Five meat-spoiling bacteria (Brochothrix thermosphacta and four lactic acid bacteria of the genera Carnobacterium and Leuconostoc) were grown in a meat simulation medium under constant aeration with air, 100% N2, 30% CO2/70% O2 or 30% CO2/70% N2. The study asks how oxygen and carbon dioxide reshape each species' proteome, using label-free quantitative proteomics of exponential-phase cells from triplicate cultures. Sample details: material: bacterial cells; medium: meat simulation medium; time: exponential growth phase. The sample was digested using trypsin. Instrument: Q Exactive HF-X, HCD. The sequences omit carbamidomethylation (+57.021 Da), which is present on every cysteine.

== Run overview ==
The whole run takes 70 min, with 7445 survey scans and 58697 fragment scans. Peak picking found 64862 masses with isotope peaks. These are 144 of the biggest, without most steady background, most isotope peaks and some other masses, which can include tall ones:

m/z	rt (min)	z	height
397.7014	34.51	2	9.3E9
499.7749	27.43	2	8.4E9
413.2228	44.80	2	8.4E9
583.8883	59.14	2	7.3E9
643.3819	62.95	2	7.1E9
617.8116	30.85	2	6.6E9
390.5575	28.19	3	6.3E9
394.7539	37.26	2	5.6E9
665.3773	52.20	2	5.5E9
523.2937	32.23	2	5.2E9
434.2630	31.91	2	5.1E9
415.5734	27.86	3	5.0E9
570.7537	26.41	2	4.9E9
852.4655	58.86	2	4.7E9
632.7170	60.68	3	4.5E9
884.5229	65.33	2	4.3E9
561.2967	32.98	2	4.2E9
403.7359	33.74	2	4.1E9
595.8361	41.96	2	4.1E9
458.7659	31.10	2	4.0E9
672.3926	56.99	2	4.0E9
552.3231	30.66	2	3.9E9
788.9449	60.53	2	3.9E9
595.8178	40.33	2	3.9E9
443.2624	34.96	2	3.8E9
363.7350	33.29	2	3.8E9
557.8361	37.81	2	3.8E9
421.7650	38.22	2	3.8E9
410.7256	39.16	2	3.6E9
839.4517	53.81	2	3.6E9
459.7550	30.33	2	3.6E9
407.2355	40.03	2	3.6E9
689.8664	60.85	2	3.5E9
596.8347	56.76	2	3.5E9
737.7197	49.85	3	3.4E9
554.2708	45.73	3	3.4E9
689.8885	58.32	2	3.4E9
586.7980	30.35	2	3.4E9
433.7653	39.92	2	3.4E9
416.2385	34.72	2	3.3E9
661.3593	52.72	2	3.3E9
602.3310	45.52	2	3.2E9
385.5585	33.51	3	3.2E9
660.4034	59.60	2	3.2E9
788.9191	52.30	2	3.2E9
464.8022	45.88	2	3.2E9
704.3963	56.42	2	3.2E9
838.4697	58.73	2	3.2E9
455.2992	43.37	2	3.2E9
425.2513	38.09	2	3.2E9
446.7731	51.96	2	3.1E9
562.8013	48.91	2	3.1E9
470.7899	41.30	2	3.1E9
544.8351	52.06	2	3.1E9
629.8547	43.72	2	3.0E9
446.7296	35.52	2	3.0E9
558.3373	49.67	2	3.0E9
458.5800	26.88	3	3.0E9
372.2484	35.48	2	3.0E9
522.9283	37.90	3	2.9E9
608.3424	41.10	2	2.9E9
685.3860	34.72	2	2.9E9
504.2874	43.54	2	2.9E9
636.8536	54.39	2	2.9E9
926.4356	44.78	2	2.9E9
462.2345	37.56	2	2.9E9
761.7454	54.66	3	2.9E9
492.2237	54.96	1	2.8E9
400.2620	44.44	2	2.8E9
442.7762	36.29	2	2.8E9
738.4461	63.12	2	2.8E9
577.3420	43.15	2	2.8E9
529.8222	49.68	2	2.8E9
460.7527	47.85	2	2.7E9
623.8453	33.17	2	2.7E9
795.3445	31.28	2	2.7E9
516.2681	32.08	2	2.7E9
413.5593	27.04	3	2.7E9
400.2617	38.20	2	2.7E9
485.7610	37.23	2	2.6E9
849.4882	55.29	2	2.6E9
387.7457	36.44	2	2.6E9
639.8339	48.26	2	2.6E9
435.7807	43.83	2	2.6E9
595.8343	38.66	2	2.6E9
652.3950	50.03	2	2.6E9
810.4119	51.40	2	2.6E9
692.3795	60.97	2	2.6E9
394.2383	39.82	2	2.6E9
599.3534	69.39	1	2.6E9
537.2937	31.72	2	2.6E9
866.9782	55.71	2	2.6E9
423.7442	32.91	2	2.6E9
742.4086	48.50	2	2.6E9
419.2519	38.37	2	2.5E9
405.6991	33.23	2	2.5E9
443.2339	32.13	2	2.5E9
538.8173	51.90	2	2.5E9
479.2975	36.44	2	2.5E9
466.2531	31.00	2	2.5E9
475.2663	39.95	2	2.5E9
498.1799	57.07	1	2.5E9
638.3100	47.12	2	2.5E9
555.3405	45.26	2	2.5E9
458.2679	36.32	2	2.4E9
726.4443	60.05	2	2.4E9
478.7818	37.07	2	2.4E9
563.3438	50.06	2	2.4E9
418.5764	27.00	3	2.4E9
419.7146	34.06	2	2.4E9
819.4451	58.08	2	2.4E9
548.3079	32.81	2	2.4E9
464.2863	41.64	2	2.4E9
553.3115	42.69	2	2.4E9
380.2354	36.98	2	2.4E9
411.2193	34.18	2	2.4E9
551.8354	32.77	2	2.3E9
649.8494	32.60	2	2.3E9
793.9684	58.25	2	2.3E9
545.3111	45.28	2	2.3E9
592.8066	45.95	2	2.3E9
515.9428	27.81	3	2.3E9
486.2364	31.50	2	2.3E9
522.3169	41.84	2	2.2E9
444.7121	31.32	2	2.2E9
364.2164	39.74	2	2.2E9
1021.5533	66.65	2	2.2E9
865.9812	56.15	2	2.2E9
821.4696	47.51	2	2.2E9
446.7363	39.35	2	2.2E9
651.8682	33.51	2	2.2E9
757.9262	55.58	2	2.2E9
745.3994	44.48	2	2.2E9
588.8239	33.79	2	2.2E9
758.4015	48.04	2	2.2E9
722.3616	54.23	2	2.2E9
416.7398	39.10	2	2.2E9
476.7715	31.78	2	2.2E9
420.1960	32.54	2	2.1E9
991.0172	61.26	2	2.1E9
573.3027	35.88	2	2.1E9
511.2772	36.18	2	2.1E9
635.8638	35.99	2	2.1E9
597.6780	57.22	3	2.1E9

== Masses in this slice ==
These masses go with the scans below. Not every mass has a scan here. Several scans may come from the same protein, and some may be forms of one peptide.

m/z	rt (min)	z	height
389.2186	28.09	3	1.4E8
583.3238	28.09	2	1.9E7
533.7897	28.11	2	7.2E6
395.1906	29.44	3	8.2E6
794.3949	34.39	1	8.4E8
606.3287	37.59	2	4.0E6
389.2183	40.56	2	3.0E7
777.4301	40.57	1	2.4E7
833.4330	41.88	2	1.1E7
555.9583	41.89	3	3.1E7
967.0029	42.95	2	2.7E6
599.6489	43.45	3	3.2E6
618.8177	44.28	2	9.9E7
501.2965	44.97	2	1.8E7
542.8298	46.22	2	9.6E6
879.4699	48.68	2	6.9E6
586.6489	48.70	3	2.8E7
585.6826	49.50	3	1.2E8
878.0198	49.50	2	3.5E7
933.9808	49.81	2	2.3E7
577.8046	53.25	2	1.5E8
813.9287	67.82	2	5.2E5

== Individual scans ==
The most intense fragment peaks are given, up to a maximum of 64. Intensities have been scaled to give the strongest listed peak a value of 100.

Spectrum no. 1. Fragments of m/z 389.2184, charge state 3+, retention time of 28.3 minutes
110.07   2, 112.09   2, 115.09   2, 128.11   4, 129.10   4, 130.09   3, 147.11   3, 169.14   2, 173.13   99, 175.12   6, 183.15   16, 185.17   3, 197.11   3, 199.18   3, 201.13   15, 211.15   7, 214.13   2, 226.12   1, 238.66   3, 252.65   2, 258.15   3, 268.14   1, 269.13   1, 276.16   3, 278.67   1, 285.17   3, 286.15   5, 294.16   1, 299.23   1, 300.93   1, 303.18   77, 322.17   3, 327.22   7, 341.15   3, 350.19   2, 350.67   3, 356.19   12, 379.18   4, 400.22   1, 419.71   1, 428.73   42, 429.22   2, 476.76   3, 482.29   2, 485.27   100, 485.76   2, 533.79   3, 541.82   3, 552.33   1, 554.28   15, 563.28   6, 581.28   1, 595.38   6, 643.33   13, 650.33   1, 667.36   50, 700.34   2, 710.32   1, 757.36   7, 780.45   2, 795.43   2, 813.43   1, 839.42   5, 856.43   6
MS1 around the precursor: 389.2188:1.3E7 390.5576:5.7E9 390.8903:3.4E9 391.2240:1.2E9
Interpreted peaks:
| m/z | ion |
|---|---|
| 147.11 | y1 +K |
| 276.16 | y2 +E |
| 563.28 | y5 +GTE |
| 700.34 | y6 +H |
| 350.67 | y6^2 |
| 757.36 | y7 +G |
| 379.18 | y7^2 |
| 856.43 | y8 +V |
| 533.79 | y10^2 +PI |
| 356.19 | y10^3 |
| 129.10 | y1-H2O |
| 130.09 | y1-NH3 |
| 258.15 | y2-H2O |
| 419.71 | y8-H2O^2 |
| 169.14 | a2 |
| 110.07 | immonium H |
Sequences that fit: {"VPIVGHGTEEK": "90%"}
From: LytR family transcriptional regulator (CNY62_05840, A0A1D2L3G1)

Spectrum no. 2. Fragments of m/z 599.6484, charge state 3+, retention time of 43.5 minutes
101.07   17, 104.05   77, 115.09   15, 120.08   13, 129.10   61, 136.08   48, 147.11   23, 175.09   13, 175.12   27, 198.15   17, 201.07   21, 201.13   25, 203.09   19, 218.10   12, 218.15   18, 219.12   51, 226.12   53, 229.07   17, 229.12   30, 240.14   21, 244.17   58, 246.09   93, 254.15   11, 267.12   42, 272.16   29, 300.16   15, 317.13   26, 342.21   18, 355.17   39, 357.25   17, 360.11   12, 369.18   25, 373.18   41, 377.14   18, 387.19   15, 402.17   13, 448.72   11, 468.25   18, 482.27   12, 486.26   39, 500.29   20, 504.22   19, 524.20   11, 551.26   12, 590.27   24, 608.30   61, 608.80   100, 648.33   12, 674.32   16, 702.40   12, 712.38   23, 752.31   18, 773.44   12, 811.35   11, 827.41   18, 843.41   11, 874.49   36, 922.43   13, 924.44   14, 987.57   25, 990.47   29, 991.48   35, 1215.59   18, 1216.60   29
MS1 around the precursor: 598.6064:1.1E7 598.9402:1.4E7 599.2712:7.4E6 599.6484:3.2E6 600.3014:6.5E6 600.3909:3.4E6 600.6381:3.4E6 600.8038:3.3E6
Interpreted peaks:
| m/z | ion |
|---|---|
| 175.12 | y1 +R |
| 702.40 | y6 |
| 773.44 | y7 +A |
| 874.49 | y8 +T |
| 987.57 | y9 +I |
| 267.12 | a2 |
| 101.07 | immonium Q |
| 104.05 | immonium M |
| 136.08 | immonium Y |
Sequences that fit: {"YMSDAQIITAGDNLKR as its M+1 isotope": "90%"}
From: DUF1798 domain-containing protein (BTBSAS_210021, A0A1D2K9D3)

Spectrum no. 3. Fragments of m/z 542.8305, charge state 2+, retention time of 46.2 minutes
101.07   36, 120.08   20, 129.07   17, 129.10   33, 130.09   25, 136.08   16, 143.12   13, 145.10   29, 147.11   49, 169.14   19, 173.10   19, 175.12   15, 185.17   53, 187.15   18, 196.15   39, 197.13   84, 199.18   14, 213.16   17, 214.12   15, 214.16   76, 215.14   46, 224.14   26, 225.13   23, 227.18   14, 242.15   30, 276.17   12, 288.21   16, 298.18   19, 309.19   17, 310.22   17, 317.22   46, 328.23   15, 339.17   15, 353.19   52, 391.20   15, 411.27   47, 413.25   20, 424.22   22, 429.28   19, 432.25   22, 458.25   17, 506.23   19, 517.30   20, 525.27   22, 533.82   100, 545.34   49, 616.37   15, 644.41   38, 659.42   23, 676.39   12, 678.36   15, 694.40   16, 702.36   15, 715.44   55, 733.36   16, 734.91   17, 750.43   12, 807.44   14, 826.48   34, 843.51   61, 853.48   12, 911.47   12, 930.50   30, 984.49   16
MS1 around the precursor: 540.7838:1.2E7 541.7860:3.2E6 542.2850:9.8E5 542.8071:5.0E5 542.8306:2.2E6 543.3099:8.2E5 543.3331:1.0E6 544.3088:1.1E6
Interpreted peaks:
| m/z | ion |
|---|---|
| 147.11 | y1 +K |
| 317.22 | y3 +GI |
| 432.25 | y4 +D |
| 545.34 | y5 +L |
| 644.41 | y6 +V |
| 715.44 | y7 +A |
| 843.51 | y8 +Q |
| 242.15 | b2 +QI |
| 129.10 | y1-H2O |
| 130.09 | y1-NH3 |
| 826.48 | y8-NH3 |
| 413.25 | y8-H2O^2 |
| 224.14 | b2-H2O |
| 225.13 | b2-NH3 |
| 353.19 | b3-NH3 |
| 424.22 | b4-NH3 |
| 750.43 | b7-H2O |
| 807.44 | b8-H2O |
| 101.07 | a1 |
| 214.16 | a2 |
| 533.82 | p-H2O^2 |
| 185.17 | internal VL-CO |
| 213.16 | internal VL |
Sequences that fit: {"QIQAVLDGIK": "99%"}
From: DUF1798 domain-containing protein (BTBSAS_210021, A0A1D2K9D3)

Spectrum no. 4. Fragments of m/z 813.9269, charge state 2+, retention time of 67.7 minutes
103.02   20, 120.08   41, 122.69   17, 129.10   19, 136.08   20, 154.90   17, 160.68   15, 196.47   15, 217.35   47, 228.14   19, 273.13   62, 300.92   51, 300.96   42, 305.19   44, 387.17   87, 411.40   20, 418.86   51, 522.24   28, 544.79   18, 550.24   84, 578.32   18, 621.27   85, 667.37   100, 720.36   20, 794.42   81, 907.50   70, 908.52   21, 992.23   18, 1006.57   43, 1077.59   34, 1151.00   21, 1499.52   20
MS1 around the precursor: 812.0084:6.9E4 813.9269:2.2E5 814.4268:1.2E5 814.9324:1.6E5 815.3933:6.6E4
Interpreted peaks:
| m/z | ion |
|---|---|
| 305.19 | y3 +TGK |
| 794.42 | y8 |
| 907.50 | y9 +I |
| 1006.57 | y10 +V |
| 273.13 | b2 +[+27.9949]-MI |
| 387.17 | b3 +N |
| 550.24 | b4 +Y |
| 621.27 | b5 +A |
| 129.10 | y1-H2O |
| 720.36 | y7-NH3 |
| 522.24 | a4 |
| 228.14 | internal IN |
| 136.08 | immonium Y |
Sequences that fit: {"[+27.9949]-MINYAVIGTSMITGK": "90%"}
From: Gfo/Idh/MocA family oxidoreductase (BTBSAS_160018, A0A1D2KBP8)

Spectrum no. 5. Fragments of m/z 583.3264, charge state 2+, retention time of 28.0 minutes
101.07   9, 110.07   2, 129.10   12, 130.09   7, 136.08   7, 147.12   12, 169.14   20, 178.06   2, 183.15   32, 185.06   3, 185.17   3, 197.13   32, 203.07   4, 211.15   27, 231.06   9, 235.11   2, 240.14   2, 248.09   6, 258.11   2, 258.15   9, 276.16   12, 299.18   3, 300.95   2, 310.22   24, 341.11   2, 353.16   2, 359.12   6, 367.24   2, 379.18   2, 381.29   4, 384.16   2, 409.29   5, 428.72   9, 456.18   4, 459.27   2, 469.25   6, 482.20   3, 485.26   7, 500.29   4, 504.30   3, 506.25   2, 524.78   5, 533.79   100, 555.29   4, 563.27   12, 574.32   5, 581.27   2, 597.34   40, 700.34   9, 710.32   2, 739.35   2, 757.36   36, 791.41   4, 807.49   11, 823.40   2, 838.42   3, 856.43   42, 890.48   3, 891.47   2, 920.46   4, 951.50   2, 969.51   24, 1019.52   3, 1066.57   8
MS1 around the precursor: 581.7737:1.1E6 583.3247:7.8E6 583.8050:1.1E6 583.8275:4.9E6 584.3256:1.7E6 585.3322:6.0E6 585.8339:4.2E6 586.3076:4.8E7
Same neutral mass as scan 1, in a different charge state and at about the same time. Recurring here: that scan's y1, y2, y5, y6, y7, y7^2, y8 and y10^2.
Interpreted peaks:
| m/z | ion |
|---|---|
| 147.12 | y1 +K |
| 276.16 | y2 +E |
| 506.25 | y4 +TE |
| 563.27 | y5 +G |
| 700.34 | y6 +H |
| 757.36 | y7 +G |
| 379.18 | y7^2 |
| 856.43 | y8 +V |
| 428.72 | y8^2 |
| 969.51 | y9 +I |
| 485.26 | y9^2 |
| 1066.57 | y10 +P |
| 533.79 | y10^2 |
| 197.13 | b2 +VP |
| 310.22 | b3 +I |
| 409.29 | b4 +V |
| 890.48 | b9 |
| 1019.52 | b10 +E |
| 129.10 | y1-H2O |
| 130.09 | y1-NH3 |
| 258.15 | y2-H2O |
| 739.35 | y7-H2O |
| 838.42 | y8-H2O |
| 951.50 | y9-H2O |
| 524.78 | y10-H2O^2 |
| 169.14 | a2 |
| 381.29 | a4 |
| 574.32 | p-H2O^2 |
| 183.15 | internal PI-CO |
| 211.15 | internal PI |
| 367.24 | internal PIVG |
| 504.30 | internal PIVGH |
| 110.07 | immonium H |
Sequences that fit: {"VPIVGHGTEEK": "90%"}
From: LytR family transcriptional regulator (CNY62_05840, A0A1D2L3G1)
Apparently also in the isolation window: DDQPLPPQQK/2 at m/z 583.30, with b2 231.06, b3 359.12, b4 456.18, y4 500.29, y5 597.34, y7 807.49

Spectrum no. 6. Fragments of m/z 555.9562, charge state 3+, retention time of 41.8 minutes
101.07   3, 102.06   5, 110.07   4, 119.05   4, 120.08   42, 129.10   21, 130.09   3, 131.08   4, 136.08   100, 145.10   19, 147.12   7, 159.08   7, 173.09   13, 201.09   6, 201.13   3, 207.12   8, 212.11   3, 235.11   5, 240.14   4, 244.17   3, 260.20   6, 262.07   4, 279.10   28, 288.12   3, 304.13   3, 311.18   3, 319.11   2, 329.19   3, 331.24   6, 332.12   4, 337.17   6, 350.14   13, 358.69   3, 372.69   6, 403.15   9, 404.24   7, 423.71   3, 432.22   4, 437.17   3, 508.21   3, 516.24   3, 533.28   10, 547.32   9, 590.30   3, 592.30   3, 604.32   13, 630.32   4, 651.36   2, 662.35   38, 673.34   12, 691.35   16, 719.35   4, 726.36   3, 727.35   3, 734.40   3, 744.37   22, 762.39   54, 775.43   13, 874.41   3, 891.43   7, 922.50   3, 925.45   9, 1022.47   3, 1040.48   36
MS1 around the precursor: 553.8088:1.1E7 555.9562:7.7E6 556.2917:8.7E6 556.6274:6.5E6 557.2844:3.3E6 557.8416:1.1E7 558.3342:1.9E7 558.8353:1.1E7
Interpreted peaks:
| m/z | ion |
|---|---|
| 147.12 | y1 +K |
| 260.20 | y2 +L |
| 331.24 | y3 +A |
| 547.32 | y5 +SE |
| 662.35 | y6 +D |
| 775.43 | y7 +I |
| 922.50 | y8 +F |
| 173.09 | b2 +TA |
| 630.32 | b6 |
| 891.43 | b8 +NF |
| 129.10 | y1-H2O |
| 130.09 | y1-NH3 |
| 874.41 | b8-NH3 |
| 145.10 | a2 |
| 288.12 | internal SEA |
| 311.18 | internal AEK-H2O |
| 329.19 | internal AEK |
| 332.12 | internal DSE |
| 403.15 | internal DSEA |
| 102.06 | immonium E |
| 120.08 | immonium F |
Sequences that fit: {"TAEKAENFIDSEALK": "99%"}
From: Gfo/Idh/MocA family oxidoreductase (BTBSAS_160018, A0A1D2KBP8)

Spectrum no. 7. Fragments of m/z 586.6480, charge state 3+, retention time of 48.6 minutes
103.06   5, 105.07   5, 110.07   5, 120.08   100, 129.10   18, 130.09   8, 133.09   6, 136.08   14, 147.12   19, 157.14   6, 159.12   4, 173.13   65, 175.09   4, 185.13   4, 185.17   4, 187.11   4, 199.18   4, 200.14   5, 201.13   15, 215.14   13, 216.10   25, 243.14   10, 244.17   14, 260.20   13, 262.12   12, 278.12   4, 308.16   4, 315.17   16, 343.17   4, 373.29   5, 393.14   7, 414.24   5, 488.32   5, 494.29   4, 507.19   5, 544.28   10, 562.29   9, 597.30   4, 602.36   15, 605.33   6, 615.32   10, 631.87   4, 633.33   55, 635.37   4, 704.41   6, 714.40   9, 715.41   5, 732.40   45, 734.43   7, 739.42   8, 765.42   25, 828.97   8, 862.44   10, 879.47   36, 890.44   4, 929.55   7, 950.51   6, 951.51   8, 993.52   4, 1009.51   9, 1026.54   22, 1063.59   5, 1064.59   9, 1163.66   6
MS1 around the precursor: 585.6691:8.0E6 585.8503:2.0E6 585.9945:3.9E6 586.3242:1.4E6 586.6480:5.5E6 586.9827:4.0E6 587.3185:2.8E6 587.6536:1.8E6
Interpreted peaks:
| m/z | ion |
|---|---|
| 147.12 | y1 +K |
| 260.20 | y2 +L |
| 373.29 | y3 +I |
| 488.32 | y4 +D |
| 602.36 | y5 +N |
| 765.42 | y6 +Y |
| 1026.54 | y8 +FN |
| 200.14 | b2 +KA |
| 562.29 | b6 |
| 633.33 | b7 +A |
| 732.40 | b8 +V |
| 879.47 | b9 +F |
| 993.52 | b10 +N |
| 129.10 | y1-H2O |
| 130.09 | y1-NH3 |
| 1009.51 | y8-NH3 |
| 544.28 | b6-H2O |
| 615.32 | b7-H2O |
| 308.16 | b7-H2O^2 |
| 862.44 | b9-NH3 |
| 605.33 | a7 |
| 704.41 | a8 |
| 262.12 | internal FN |
| 278.12 | internal NY |
| 343.17 | internal NDI |
| 393.14 | internal YND |
| 507.19 | internal NYND |
| 120.08 | immonium F |
| 136.08 | immonium Y |
Sequences that fit: {"KATSSSAVFNYNDILK": "99%"}
From: LytR family transcriptional regulator (CNY62_05840, A0A1D2L3G1)

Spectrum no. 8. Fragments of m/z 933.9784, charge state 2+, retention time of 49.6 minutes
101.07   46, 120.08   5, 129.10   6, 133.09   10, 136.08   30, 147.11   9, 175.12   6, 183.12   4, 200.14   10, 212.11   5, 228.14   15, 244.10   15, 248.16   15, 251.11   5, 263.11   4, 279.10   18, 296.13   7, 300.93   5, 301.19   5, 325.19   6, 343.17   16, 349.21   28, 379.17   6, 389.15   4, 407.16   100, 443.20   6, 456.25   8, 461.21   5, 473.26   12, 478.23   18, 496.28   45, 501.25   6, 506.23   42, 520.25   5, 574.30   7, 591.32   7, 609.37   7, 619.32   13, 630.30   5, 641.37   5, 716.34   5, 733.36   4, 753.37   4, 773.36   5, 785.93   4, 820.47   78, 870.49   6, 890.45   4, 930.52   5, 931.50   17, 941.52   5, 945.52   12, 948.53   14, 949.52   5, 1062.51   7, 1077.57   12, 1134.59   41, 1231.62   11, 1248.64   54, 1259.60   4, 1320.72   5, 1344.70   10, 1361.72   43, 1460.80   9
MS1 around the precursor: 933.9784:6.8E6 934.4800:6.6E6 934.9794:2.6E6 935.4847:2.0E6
Interpreted peaks:
| m/z | ion |
|---|---|
| 147.11 | y1 +K |
| 248.16 | y2 +T |
| 349.21 | y3 +T |
| 496.28 | y4 +F |
| 609.37 | y5 +I |
| 820.47 | y7 +PN |
| 948.53 | y8 +Q |
| 1077.57 | y9 +E |
| 1134.59 | y10 +G |
| 1248.64 | y11 +N |
| 1361.72 | y12 +L |
| 1460.80 | y13 +V |
| 279.10 | b2 +YD |
| 407.16 | b3 +Q |
| 506.23 | b4 +V |
| 619.32 | b5 +L |
| 733.36 | b6 +N |
| 129.10 | y1-H2O |
| 930.52 | y8-H2O |
| 931.50 | y8-NH3 |
| 1231.62 | y11-NH3 |
| 1344.70 | y12-NH3 |
| 785.93 | y14-H2O^2 |
| 389.15 | b3-H2O |
| 716.34 | b6-NH3 |
| 773.36 | b7-NH3 |
| 251.11 | a2 |
| 379.17 | a3 |
| 591.32 | a5 |
| 200.14 | internal QV-CO |
| 212.11 | internal PN |
| 228.14 | internal QV |
| 244.10 | internal DQ |
| 325.19 | internal PNI |
| 343.17 | internal DQV |
| 456.25 | internal DQVL |
| 101.07 | immonium Q |
| 120.08 | immonium F |
| 136.08 | immonium Y |
Sequences that fit: {"YDQVLNGEQPNIFTTK": "99%"}
From: Gfo/Idh/MocA family oxidoreductase (BTBSAS_160018, A0A1D2KBP8)

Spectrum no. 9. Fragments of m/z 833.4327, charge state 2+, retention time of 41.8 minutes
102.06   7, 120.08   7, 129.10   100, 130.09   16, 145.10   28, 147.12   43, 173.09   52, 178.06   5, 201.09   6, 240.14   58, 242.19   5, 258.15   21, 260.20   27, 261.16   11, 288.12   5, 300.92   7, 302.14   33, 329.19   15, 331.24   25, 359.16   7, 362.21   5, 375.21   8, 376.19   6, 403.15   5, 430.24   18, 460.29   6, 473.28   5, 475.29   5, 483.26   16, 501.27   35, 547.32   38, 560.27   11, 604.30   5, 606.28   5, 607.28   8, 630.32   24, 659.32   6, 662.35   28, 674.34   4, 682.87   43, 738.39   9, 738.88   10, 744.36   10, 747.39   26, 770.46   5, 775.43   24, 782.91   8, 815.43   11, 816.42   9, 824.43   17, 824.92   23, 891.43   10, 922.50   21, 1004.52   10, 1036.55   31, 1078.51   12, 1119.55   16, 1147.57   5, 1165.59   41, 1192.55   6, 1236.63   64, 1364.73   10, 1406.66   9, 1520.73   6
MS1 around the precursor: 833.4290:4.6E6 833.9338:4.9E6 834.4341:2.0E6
The same neutral mass as scan 6, at another charge and at about the same time. Recurring here: scan 6's b8, y1, y2, y3, y5, y6, y7 and y8.
Interpreted peaks:
| m/z | ion |
|---|---|
| 147.12 | y1 +K |
| 260.20 | y2 +L |
| 331.24 | y3 +A |
| 460.29 | y4 +E |
| 547.32 | y5 +S |
| 662.35 | y6 +D |
| 775.43 | y7 +I |
| 922.50 | y8 +F |
| 1036.55 | y9 +N |
| 1165.59 | y10 +E |
| 1236.63 | y11 +A |
| 1364.73 | y12 +K |
| 682.87 | y12^2 |
| 747.39 | y13^2 +E |
| 782.91 | y14^2 +A |
| 173.09 | b2 +TA |
| 302.14 | b3 +E |
| 430.24 | b4 +K |
| 501.27 | b5 +A |
| 630.32 | b6 +E |
| 744.36 | b7 +N |
| 891.43 | b8 +F |
| 1004.52 | b9 +I |
| 1119.55 | b10 +D |
| 1406.66 | b13 +SEA |
| 129.10 | y1-H2O |
| 130.09 | y1-NH3 |
| 242.19 | y2-H2O |
| 1147.57 | y10-H2O |
| 738.39 | y13-H2O^2 |
| 483.26 | b5-H2O |
| 659.32 | b12-H2O^2 |
| 145.10 | a2 |
| 473.28 | a5 |
| 824.43 | p-H2O^2 |
| 824.92 | p-NH3^2 |
| 201.09 | internal AE |
| 240.14 | internal EK-H2O |
| 258.15 | internal EK |
| 288.12 | internal SEA |
| 329.19 | internal AEK |
| 375.21 | internal NFI |
| 376.19 | internal FID |
| 403.15 | internal DSEA |
| 102.06 | immonium E |
| 120.08 | immonium F |
| 738.88 | y13-H2O^2 iso1 |
Sequences that fit: {"TAEKAENFIDSEALK": "99%"}
From: Gfo/Idh/MocA family oxidoreductase (BTBSAS_160018, A0A1D2KBP8)

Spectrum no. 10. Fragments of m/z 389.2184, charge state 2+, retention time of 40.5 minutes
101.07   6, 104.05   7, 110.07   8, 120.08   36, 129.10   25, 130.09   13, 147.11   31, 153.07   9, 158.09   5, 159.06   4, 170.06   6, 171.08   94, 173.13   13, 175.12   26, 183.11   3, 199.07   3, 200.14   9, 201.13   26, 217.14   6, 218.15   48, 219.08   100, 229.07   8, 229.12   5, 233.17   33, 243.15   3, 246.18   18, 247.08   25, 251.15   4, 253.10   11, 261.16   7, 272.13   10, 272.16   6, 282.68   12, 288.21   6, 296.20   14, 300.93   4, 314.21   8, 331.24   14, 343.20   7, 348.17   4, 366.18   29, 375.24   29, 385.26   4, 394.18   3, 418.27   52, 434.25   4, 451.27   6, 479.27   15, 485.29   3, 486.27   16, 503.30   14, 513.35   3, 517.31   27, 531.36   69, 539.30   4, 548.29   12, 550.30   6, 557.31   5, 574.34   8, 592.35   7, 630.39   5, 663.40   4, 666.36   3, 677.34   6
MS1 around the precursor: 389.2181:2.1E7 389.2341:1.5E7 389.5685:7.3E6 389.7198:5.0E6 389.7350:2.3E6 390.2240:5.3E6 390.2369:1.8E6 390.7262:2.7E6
Interpreted peaks:
| m/z | ion |
|---|---|
| 147.11 | y1 +K |
| 218.15 | y2 +A |
| 331.24 | y3 +I |
| 418.27 | y4 +S |
| 531.36 | y5 +I |
| 247.08 | b2 +DM |
| 129.10 | y1-H2O |
| 130.09 | y1-NH3 |
| 200.14 | y2-H2O |
| 201.13 | y2-NH3 |
| 314.21 | y3-NH3 |
| 513.35 | y5-H2O |
| 229.07 | b2-H2O |
| 219.08 | a2 |
| 272.16 | internal SIA |
| 104.05 | immonium M |
Sequences that fit: {"DMISIAK": "90%"}
From: LytR family transcriptional regulator (CNY62_05840, A0A1D2L3G1)
Apparently also in the isolation window: LDHLLAQSLR/3 at m/z 389.23, with y1 175.12, b2 229.12, y2 288.21, b3 366.18, y3 375.24, b4 479.27, y4 503.30, y5 574.34, b5 592.35, b6 663.40

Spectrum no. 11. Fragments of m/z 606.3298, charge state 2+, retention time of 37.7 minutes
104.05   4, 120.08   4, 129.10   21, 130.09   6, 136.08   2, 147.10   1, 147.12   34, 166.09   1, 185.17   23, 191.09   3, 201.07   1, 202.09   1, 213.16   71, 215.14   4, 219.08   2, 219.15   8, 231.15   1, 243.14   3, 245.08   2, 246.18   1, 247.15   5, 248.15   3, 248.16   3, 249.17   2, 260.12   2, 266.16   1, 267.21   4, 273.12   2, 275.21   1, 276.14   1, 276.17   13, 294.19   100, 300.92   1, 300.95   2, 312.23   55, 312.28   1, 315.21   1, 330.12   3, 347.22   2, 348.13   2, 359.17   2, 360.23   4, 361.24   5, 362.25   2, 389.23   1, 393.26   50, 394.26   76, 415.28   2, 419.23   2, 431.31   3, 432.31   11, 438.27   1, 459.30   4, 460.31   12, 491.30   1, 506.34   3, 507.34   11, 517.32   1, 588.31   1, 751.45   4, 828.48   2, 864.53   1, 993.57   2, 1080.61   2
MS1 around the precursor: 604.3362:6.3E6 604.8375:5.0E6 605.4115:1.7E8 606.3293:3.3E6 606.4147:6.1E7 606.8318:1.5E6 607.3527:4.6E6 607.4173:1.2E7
Interpreted peaks:
| m/z | ion |
|---|---|
| 147.12 | y1 +K |
| 275.21 | y2 +K |
| 438.27 | y3 +Y |
| 751.45 | y6 +AEI |
| 864.53 | y7 +I |
| 993.57 | y8 +E |
| 1080.61 | y9 +S |
| 219.08 | b2 +MS |
| 348.13 | b3 +E |
| 129.10 | y1-H2O |
| 130.09 | y1-NH3 |
| 201.07 | b2-H2O |
| 330.12 | b3-H2O |
| 191.09 | a2 |
| 104.05 | immonium M |
| 136.08 | immonium Y |
Sequences that fit: {"MSEIAEIYKK": "90%"}
From: DUF1798 domain-containing protein (BTBSAS_210021, A0A1D2K9D3)

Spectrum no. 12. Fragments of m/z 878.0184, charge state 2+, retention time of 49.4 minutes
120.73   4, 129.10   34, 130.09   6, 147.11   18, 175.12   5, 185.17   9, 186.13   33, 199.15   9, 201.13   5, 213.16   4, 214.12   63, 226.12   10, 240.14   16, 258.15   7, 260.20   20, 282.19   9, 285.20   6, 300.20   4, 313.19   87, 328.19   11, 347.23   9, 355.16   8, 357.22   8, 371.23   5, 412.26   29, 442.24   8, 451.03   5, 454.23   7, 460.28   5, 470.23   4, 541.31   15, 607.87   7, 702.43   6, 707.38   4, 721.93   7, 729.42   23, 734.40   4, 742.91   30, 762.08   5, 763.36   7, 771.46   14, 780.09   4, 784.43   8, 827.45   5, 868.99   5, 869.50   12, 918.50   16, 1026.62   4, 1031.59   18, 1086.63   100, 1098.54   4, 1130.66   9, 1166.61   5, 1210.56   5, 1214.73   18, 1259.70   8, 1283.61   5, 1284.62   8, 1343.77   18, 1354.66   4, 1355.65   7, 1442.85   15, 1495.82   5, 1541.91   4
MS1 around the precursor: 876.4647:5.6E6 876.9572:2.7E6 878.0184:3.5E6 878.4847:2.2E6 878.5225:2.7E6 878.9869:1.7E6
Interpreted peaks:
| m/z | ion |
|---|---|
| 147.11 | y1 +K |
| 260.20 | y2 +L |
| 460.28 | y4 +AE |
| 729.42 | y7 +PTA |
| 1086.63 | y10 +PIF |
| 1214.73 | y11 +K |
| 607.87 | y11^2 |
| 1343.77 | y12 +E |
| 1442.85 | y13 +V |
| 721.93 | y13^2 |
| 1541.91 | y14 +V |
| 771.46 | y14^2 |
| 214.12 | b2 +NV |
| 313.19 | b3 +V |
| 412.26 | b4 +V |
| 541.31 | b5 +E |
| 1026.62 | b9 |
| 129.10 | y1-H2O |
| 130.09 | y1-NH3 |
| 371.23 | y3-H2O |
| 186.13 | a2 |
| 285.20 | a3 |
| 199.15 | internal VV |
| 240.14 | internal EK-H2O |
| 258.15 | internal EK |
| 328.19 | internal VVE |
| 357.22 | internal VEK |
| 470.23 | internal PTAAE |
Sequences that fit: {"NVVVEKPIFPTAAELK": "99%"}
From: Gfo/Idh/MocA family oxidoreductase (BTBSAS_160018, A0A1D2KBP8)
Apparently also in the isolation window: IGTPQEVLSEGQAVTVK/2 at m/z 878.49, with y3 347.23, y7 702.43, y9 918.50, y10 1031.59, y11 1130.66, y12 1259.70

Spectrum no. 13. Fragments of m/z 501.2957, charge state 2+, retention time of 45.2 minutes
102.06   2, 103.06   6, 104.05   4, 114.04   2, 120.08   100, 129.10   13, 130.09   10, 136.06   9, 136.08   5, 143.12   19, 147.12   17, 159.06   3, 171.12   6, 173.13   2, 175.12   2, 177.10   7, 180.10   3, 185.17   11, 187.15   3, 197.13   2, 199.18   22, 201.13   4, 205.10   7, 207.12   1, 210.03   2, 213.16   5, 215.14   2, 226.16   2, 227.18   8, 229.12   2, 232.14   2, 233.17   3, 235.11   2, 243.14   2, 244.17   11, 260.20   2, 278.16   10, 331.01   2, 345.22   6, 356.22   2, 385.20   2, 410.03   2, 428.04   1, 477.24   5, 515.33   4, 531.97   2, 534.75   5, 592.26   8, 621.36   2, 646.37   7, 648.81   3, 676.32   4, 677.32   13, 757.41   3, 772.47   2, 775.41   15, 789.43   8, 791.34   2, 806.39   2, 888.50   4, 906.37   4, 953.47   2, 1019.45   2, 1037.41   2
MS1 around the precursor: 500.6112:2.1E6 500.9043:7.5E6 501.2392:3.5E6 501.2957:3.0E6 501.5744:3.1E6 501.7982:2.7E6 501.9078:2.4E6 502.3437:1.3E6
Interpreted peaks:
| m/z | ion |
|---|---|
| 147.12 | y1 +K |
| 244.17 | y2 +P |
| 345.22 | y3 +T |
| 515.33 | y5 +GI |
| 646.37 | y6 +M |
| 775.41 | y7 +E |
| 888.50 | y8 +L |
| 227.18 | b2 +LL |
| 356.22 | b3 +E |
| 129.10 | y1-H2O |
| 130.09 | y1-NH3 |
| 226.16 | y2-H2O |
| 757.41 | y7-H2O |
| 199.18 | a2 |
| 102.06 | immonium E |
| 104.05 | immonium M |
Sequences that fit: {"LLEMGITPK": "99%"}
From: Thiamine diphosphokinase (thiN, A0A2X0QB13)

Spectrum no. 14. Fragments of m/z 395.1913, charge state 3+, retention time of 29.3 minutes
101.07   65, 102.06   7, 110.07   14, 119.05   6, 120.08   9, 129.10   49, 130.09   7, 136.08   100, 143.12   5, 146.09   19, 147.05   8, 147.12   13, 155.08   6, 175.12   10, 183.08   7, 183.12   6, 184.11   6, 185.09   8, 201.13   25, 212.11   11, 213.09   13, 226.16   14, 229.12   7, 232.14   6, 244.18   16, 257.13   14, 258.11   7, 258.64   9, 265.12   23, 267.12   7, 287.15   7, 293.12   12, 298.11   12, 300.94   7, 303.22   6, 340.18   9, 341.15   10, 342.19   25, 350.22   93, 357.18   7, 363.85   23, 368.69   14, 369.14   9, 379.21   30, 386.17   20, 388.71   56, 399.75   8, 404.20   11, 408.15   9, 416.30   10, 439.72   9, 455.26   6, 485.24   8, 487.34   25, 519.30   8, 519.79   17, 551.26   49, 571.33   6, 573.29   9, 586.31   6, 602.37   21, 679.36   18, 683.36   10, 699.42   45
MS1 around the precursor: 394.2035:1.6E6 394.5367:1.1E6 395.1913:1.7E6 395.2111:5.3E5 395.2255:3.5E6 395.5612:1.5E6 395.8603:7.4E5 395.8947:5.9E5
Interpreted peaks:
| m/z | ion |
|---|---|
| 175.12 | y1 +R |
| 232.14 | y2 +G |
| 379.21 | y3 +F |
| 551.26 | y5 +GD |
| 679.36 | y6 +K |
| 340.18 | y6^2 |
| 388.71 | y7^2 +P |
| 293.12 | b2 +YE |
| 408.15 | b3 +D |
| 265.12 | a2 |
| 102.06 | immonium E |
| 120.08 | immonium F |
| 136.08 | immonium Y |
Sequences that fit: {"YEDPKGDFGR": "99%"}
From: LytR family transcriptional regulator (CNY62_05840, A0A1D2L3G1)

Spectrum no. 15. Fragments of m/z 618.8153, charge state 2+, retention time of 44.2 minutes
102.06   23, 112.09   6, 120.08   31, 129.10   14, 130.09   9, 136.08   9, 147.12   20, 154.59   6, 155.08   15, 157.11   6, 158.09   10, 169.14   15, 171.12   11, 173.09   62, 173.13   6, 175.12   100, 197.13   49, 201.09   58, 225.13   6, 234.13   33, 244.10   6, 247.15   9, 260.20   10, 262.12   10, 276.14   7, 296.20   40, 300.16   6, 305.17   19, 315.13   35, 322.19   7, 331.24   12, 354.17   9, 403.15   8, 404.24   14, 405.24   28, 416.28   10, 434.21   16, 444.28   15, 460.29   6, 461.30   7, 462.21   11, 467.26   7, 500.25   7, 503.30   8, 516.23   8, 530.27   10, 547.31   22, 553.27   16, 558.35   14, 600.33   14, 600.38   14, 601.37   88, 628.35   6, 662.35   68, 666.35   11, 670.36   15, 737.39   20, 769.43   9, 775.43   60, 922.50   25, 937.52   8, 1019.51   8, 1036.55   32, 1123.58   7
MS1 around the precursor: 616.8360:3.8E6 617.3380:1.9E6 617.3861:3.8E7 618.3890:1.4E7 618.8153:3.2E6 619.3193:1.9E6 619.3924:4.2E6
Compared with scan 6, the neutral mass is about 429.23 Da lighter. The peaks in common include scan 6's y1, y2, y3, y5, y6, y7 and y8. Shifted by that mass: that scan's b6 to 201.09 (b2 here), b8 to 462.21 (b4 here).
Interpreted peaks:
| m/z | ion |
|---|---|
| 147.12 | y1 +K |
| 260.20 | y2 +L |
| 331.24 | y3 +A |
| 547.31 | y5 +SE |
| 662.35 | y6 +D |
| 775.43 | y7 +I |
| 922.50 | y8 +F |
| 1036.55 | y9 +N |
| 201.09 | b2 +AE |
| 315.13 | b3 +N |
| 462.21 | b4 +F |
| 129.10 | y1-H2O |
| 130.09 | y1-NH3 |
| 1019.51 | y9-NH3 |
| 173.09 | a2 |
| 434.21 | a4 |
| 403.15 | internal DSEA |
| 102.06 | immonium E |
| 120.08 | immonium F |
Sequences that fit: {"AENFIDSEALK": "99%"}
From: Gfo/Idh/MocA family oxidoreductase (BTBSAS_160018, A0A1D2KBP8)
Apparently also in the isolation window: LGESIAIGAYDK/2 at m/z 618.84, with b2 171.12, b3 300.16, y5 553.27, y6 666.35, y7 737.39, y9 937.52, y11 1123.58

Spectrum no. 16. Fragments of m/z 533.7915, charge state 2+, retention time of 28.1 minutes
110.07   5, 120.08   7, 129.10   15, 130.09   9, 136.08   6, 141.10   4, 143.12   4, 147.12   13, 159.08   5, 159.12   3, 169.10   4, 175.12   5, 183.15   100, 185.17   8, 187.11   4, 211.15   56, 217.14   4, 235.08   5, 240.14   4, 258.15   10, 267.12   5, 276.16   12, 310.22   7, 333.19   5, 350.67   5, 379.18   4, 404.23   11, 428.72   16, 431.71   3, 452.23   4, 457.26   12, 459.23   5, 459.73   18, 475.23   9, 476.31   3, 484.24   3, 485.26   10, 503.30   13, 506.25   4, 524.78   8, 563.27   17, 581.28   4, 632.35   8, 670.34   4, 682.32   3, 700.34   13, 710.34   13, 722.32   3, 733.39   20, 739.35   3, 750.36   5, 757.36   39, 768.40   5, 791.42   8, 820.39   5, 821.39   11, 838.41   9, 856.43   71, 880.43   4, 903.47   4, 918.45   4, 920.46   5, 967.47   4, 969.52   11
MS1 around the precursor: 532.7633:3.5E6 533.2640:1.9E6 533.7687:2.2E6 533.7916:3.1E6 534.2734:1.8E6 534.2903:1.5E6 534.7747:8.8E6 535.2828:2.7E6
Relative to scan 1, the neutral mass is about 99.06 Da lighter. The two peak together, so the shorter may have broken off the longer in the ion source. Recurring here: that scan's y1, y2, y5, y6, y6^2, y7, y7^2 and y8.
Interpreted peaks:
| m/z | ion |
|---|---|
| 147.12 | y1 +K |
| 276.16 | y2 +E |
| 506.25 | y4 +TE |
| 563.27 | y5 +G |
| 700.34 | y6 +H |
| 350.67 | y6^2 |
| 757.36 | y7 +G |
| 379.18 | y7^2 |
| 856.43 | y8 +V |
| 428.72 | y8^2 |
| 969.52 | y9 +I |
| 485.26 | y9^2 |
| 211.15 | b2 +PI |
| 310.22 | b3 +V |
| 791.42 | b8 |
| 920.46 | b9 +E |
| 129.10 | y1-H2O |
| 130.09 | y1-NH3 |
| 258.15 | y2-H2O |
| 682.32 | y6-H2O |
| 739.35 | y7-H2O |
| 838.41 | y8-H2O |
| 183.15 | a2 |
| 524.78 | p-H2O^2 |
| 159.08 | internal GT |
| 110.07 | immonium H |
Sequences that fit: {"PIVGHGTEEK": "90%"}
From: LytR family transcriptional regulator (CNY62_05840, A0A1D2L3G1)

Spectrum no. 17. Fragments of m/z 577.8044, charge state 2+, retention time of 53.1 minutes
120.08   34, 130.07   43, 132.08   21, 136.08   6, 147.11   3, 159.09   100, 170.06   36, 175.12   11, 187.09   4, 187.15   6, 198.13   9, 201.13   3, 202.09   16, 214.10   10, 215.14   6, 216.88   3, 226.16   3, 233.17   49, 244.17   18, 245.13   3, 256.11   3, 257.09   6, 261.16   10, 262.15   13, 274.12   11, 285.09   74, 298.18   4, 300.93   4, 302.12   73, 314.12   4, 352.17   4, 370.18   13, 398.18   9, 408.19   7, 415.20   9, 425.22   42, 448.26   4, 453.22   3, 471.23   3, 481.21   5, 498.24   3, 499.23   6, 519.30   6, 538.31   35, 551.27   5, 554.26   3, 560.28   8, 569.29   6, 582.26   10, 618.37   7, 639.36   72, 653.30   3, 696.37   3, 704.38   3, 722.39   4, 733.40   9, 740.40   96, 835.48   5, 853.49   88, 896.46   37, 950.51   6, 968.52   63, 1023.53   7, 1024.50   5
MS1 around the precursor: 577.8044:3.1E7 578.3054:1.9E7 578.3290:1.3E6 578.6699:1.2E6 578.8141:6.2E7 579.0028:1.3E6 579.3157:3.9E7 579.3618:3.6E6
Interpreted peaks:
| m/z | ion |
|---|---|
| 175.12 | y1 +R |
| 262.15 | y2 +S |
| 425.22 | y3 +Y |
| 538.31 | y4 +I |
| 639.36 | y5 +T |
| 740.40 | y6 +T |
| 853.49 | y7 +L |
| 968.52 | y8 +D |
| 302.12 | b2 +WD |
| 415.20 | b3 +L |
| 245.13 | y2-NH3 |
| 408.19 | y3-NH3 |
| 722.39 | y6-H2O |
| 835.48 | y7-H2O |
| 950.51 | y8-H2O |
| 498.24 | b4-H2O |
| 274.12 | a2 |
| 569.29 | p-NH3^2 |
| 187.15 | internal LT-CO |
| 215.14 | internal LT |
| 136.08 | immonium Y |
| 159.09 | immonium W |
Sequences that fit: {"WDLTTIYSR": "99%"}
From: Gfo/Idh/MocA family oxidoreductase (BTBSAS_160018, A0A1D2KBP8)

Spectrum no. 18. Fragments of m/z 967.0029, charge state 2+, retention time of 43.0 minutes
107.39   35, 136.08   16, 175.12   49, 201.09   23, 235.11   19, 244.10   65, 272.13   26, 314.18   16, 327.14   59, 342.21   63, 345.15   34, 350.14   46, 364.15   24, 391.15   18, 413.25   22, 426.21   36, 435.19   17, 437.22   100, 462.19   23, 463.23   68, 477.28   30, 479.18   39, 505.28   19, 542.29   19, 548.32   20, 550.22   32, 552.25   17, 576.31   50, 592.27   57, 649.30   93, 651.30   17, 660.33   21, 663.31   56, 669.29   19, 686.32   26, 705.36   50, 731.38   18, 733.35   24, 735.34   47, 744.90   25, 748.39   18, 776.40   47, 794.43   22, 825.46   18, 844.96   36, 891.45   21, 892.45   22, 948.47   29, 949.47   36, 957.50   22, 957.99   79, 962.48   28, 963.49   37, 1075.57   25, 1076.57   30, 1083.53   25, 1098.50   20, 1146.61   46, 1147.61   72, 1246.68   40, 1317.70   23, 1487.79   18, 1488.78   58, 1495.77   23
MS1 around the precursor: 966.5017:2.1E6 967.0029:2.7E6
Interpreted peaks: no ion series assigned
Sequences that fit: no confident match

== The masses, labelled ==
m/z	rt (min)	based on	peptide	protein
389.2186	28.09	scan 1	VPIVGHGTEEK	LytR family transcriptional regulator (A0A1D2L3G1)
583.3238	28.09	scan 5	VPIVGHGTEEK	LytR family transcriptional regulator (A0A1D2L3G1)
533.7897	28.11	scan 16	PIVGHGTEEK	LytR family transcriptional regulator (A0A1D2L3G1)
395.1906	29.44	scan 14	YEDPKGDFGR	LytR family transcriptional regulator (A0A1D2L3G1)
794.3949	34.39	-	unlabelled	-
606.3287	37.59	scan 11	MSEIAEIYKK	DUF1798 domain-containing protein (A0A1D2K9D3)
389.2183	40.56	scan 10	DMISIAK	LytR family transcriptional regulator (A0A1D2L3G1)
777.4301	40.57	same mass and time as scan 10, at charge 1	DMISIAK	LytR family transcriptional regulator (A0A1D2L3G1)
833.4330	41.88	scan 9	TAEKAENFIDSEALK	Gfo/Idh/MocA family oxidoreductase (A0A1D2KBP8)
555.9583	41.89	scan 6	TAEKAENFIDSEALK	Gfo/Idh/MocA family oxidoreductase (A0A1D2KBP8)
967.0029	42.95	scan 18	unlabelled	-
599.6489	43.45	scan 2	YMSDAQIITAGDNLKR as its M+1 isotope	DUF1798 domain-containing protein (A0A1D2K9D3)
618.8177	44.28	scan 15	AENFIDSEALK	Gfo/Idh/MocA family oxidoreductase (A0A1D2KBP8)
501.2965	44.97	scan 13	LLEMGITPK	thiN
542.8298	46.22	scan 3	QIQAVLDGIK	DUF1798 domain-containing protein (A0A1D2K9D3)
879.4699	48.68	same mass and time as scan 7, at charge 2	KATSSSAVFNYNDILK	LytR family transcriptional regulator (A0A1D2L3G1)
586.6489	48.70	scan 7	KATSSSAVFNYNDILK	LytR family transcriptional regulator (A0A1D2L3G1)
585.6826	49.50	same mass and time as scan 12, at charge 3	NVVVEKPIFPTAAELK	Gfo/Idh/MocA family oxidoreductase (A0A1D2KBP8)
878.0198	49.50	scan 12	NVVVEKPIFPTAAELK	Gfo/Idh/MocA family oxidoreductase (A0A1D2KBP8)
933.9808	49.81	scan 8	YDQVLNGEQPNIFTTK	Gfo/Idh/MocA family oxidoreductase (A0A1D2KBP8)
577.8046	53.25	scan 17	WDLTTIYSR	Gfo/Idh/MocA family oxidoreductase (A0A1D2KBP8)
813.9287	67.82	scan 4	[+27.9949]-MINYAVIGTSMITGK	Gfo/Idh/MocA family oxidoreductase (A0A1D2KBP8)

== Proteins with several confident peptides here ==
- Scans 1, 5, 7, 10, 14 and 16: 5 peptides of LytR family transcriptional regulator (CNY62_05840, A0A1D2L3G1). These scans cover residues 115-125, 206-215, 229-244 and 258-264 of its 318 residues.
- Scans 2, 3 and 11: 3 peptides of DUF1798 domain-containing protein (BTBSAS_210021, A0A1D2K9D3). These scans cover residues 7-16, 44-53 and 66-81 of its 120 residues.
- Scans 4, 6, 8, 9, 12, 15 and 17: 6 peptides of Gfo/Idh/MocA family oxidoreductase (BTBSAS_160018, A0A1D2KBP8). These scans cover residues 1-15, 26-49, 91-106 and 158-173 of its 331 residues.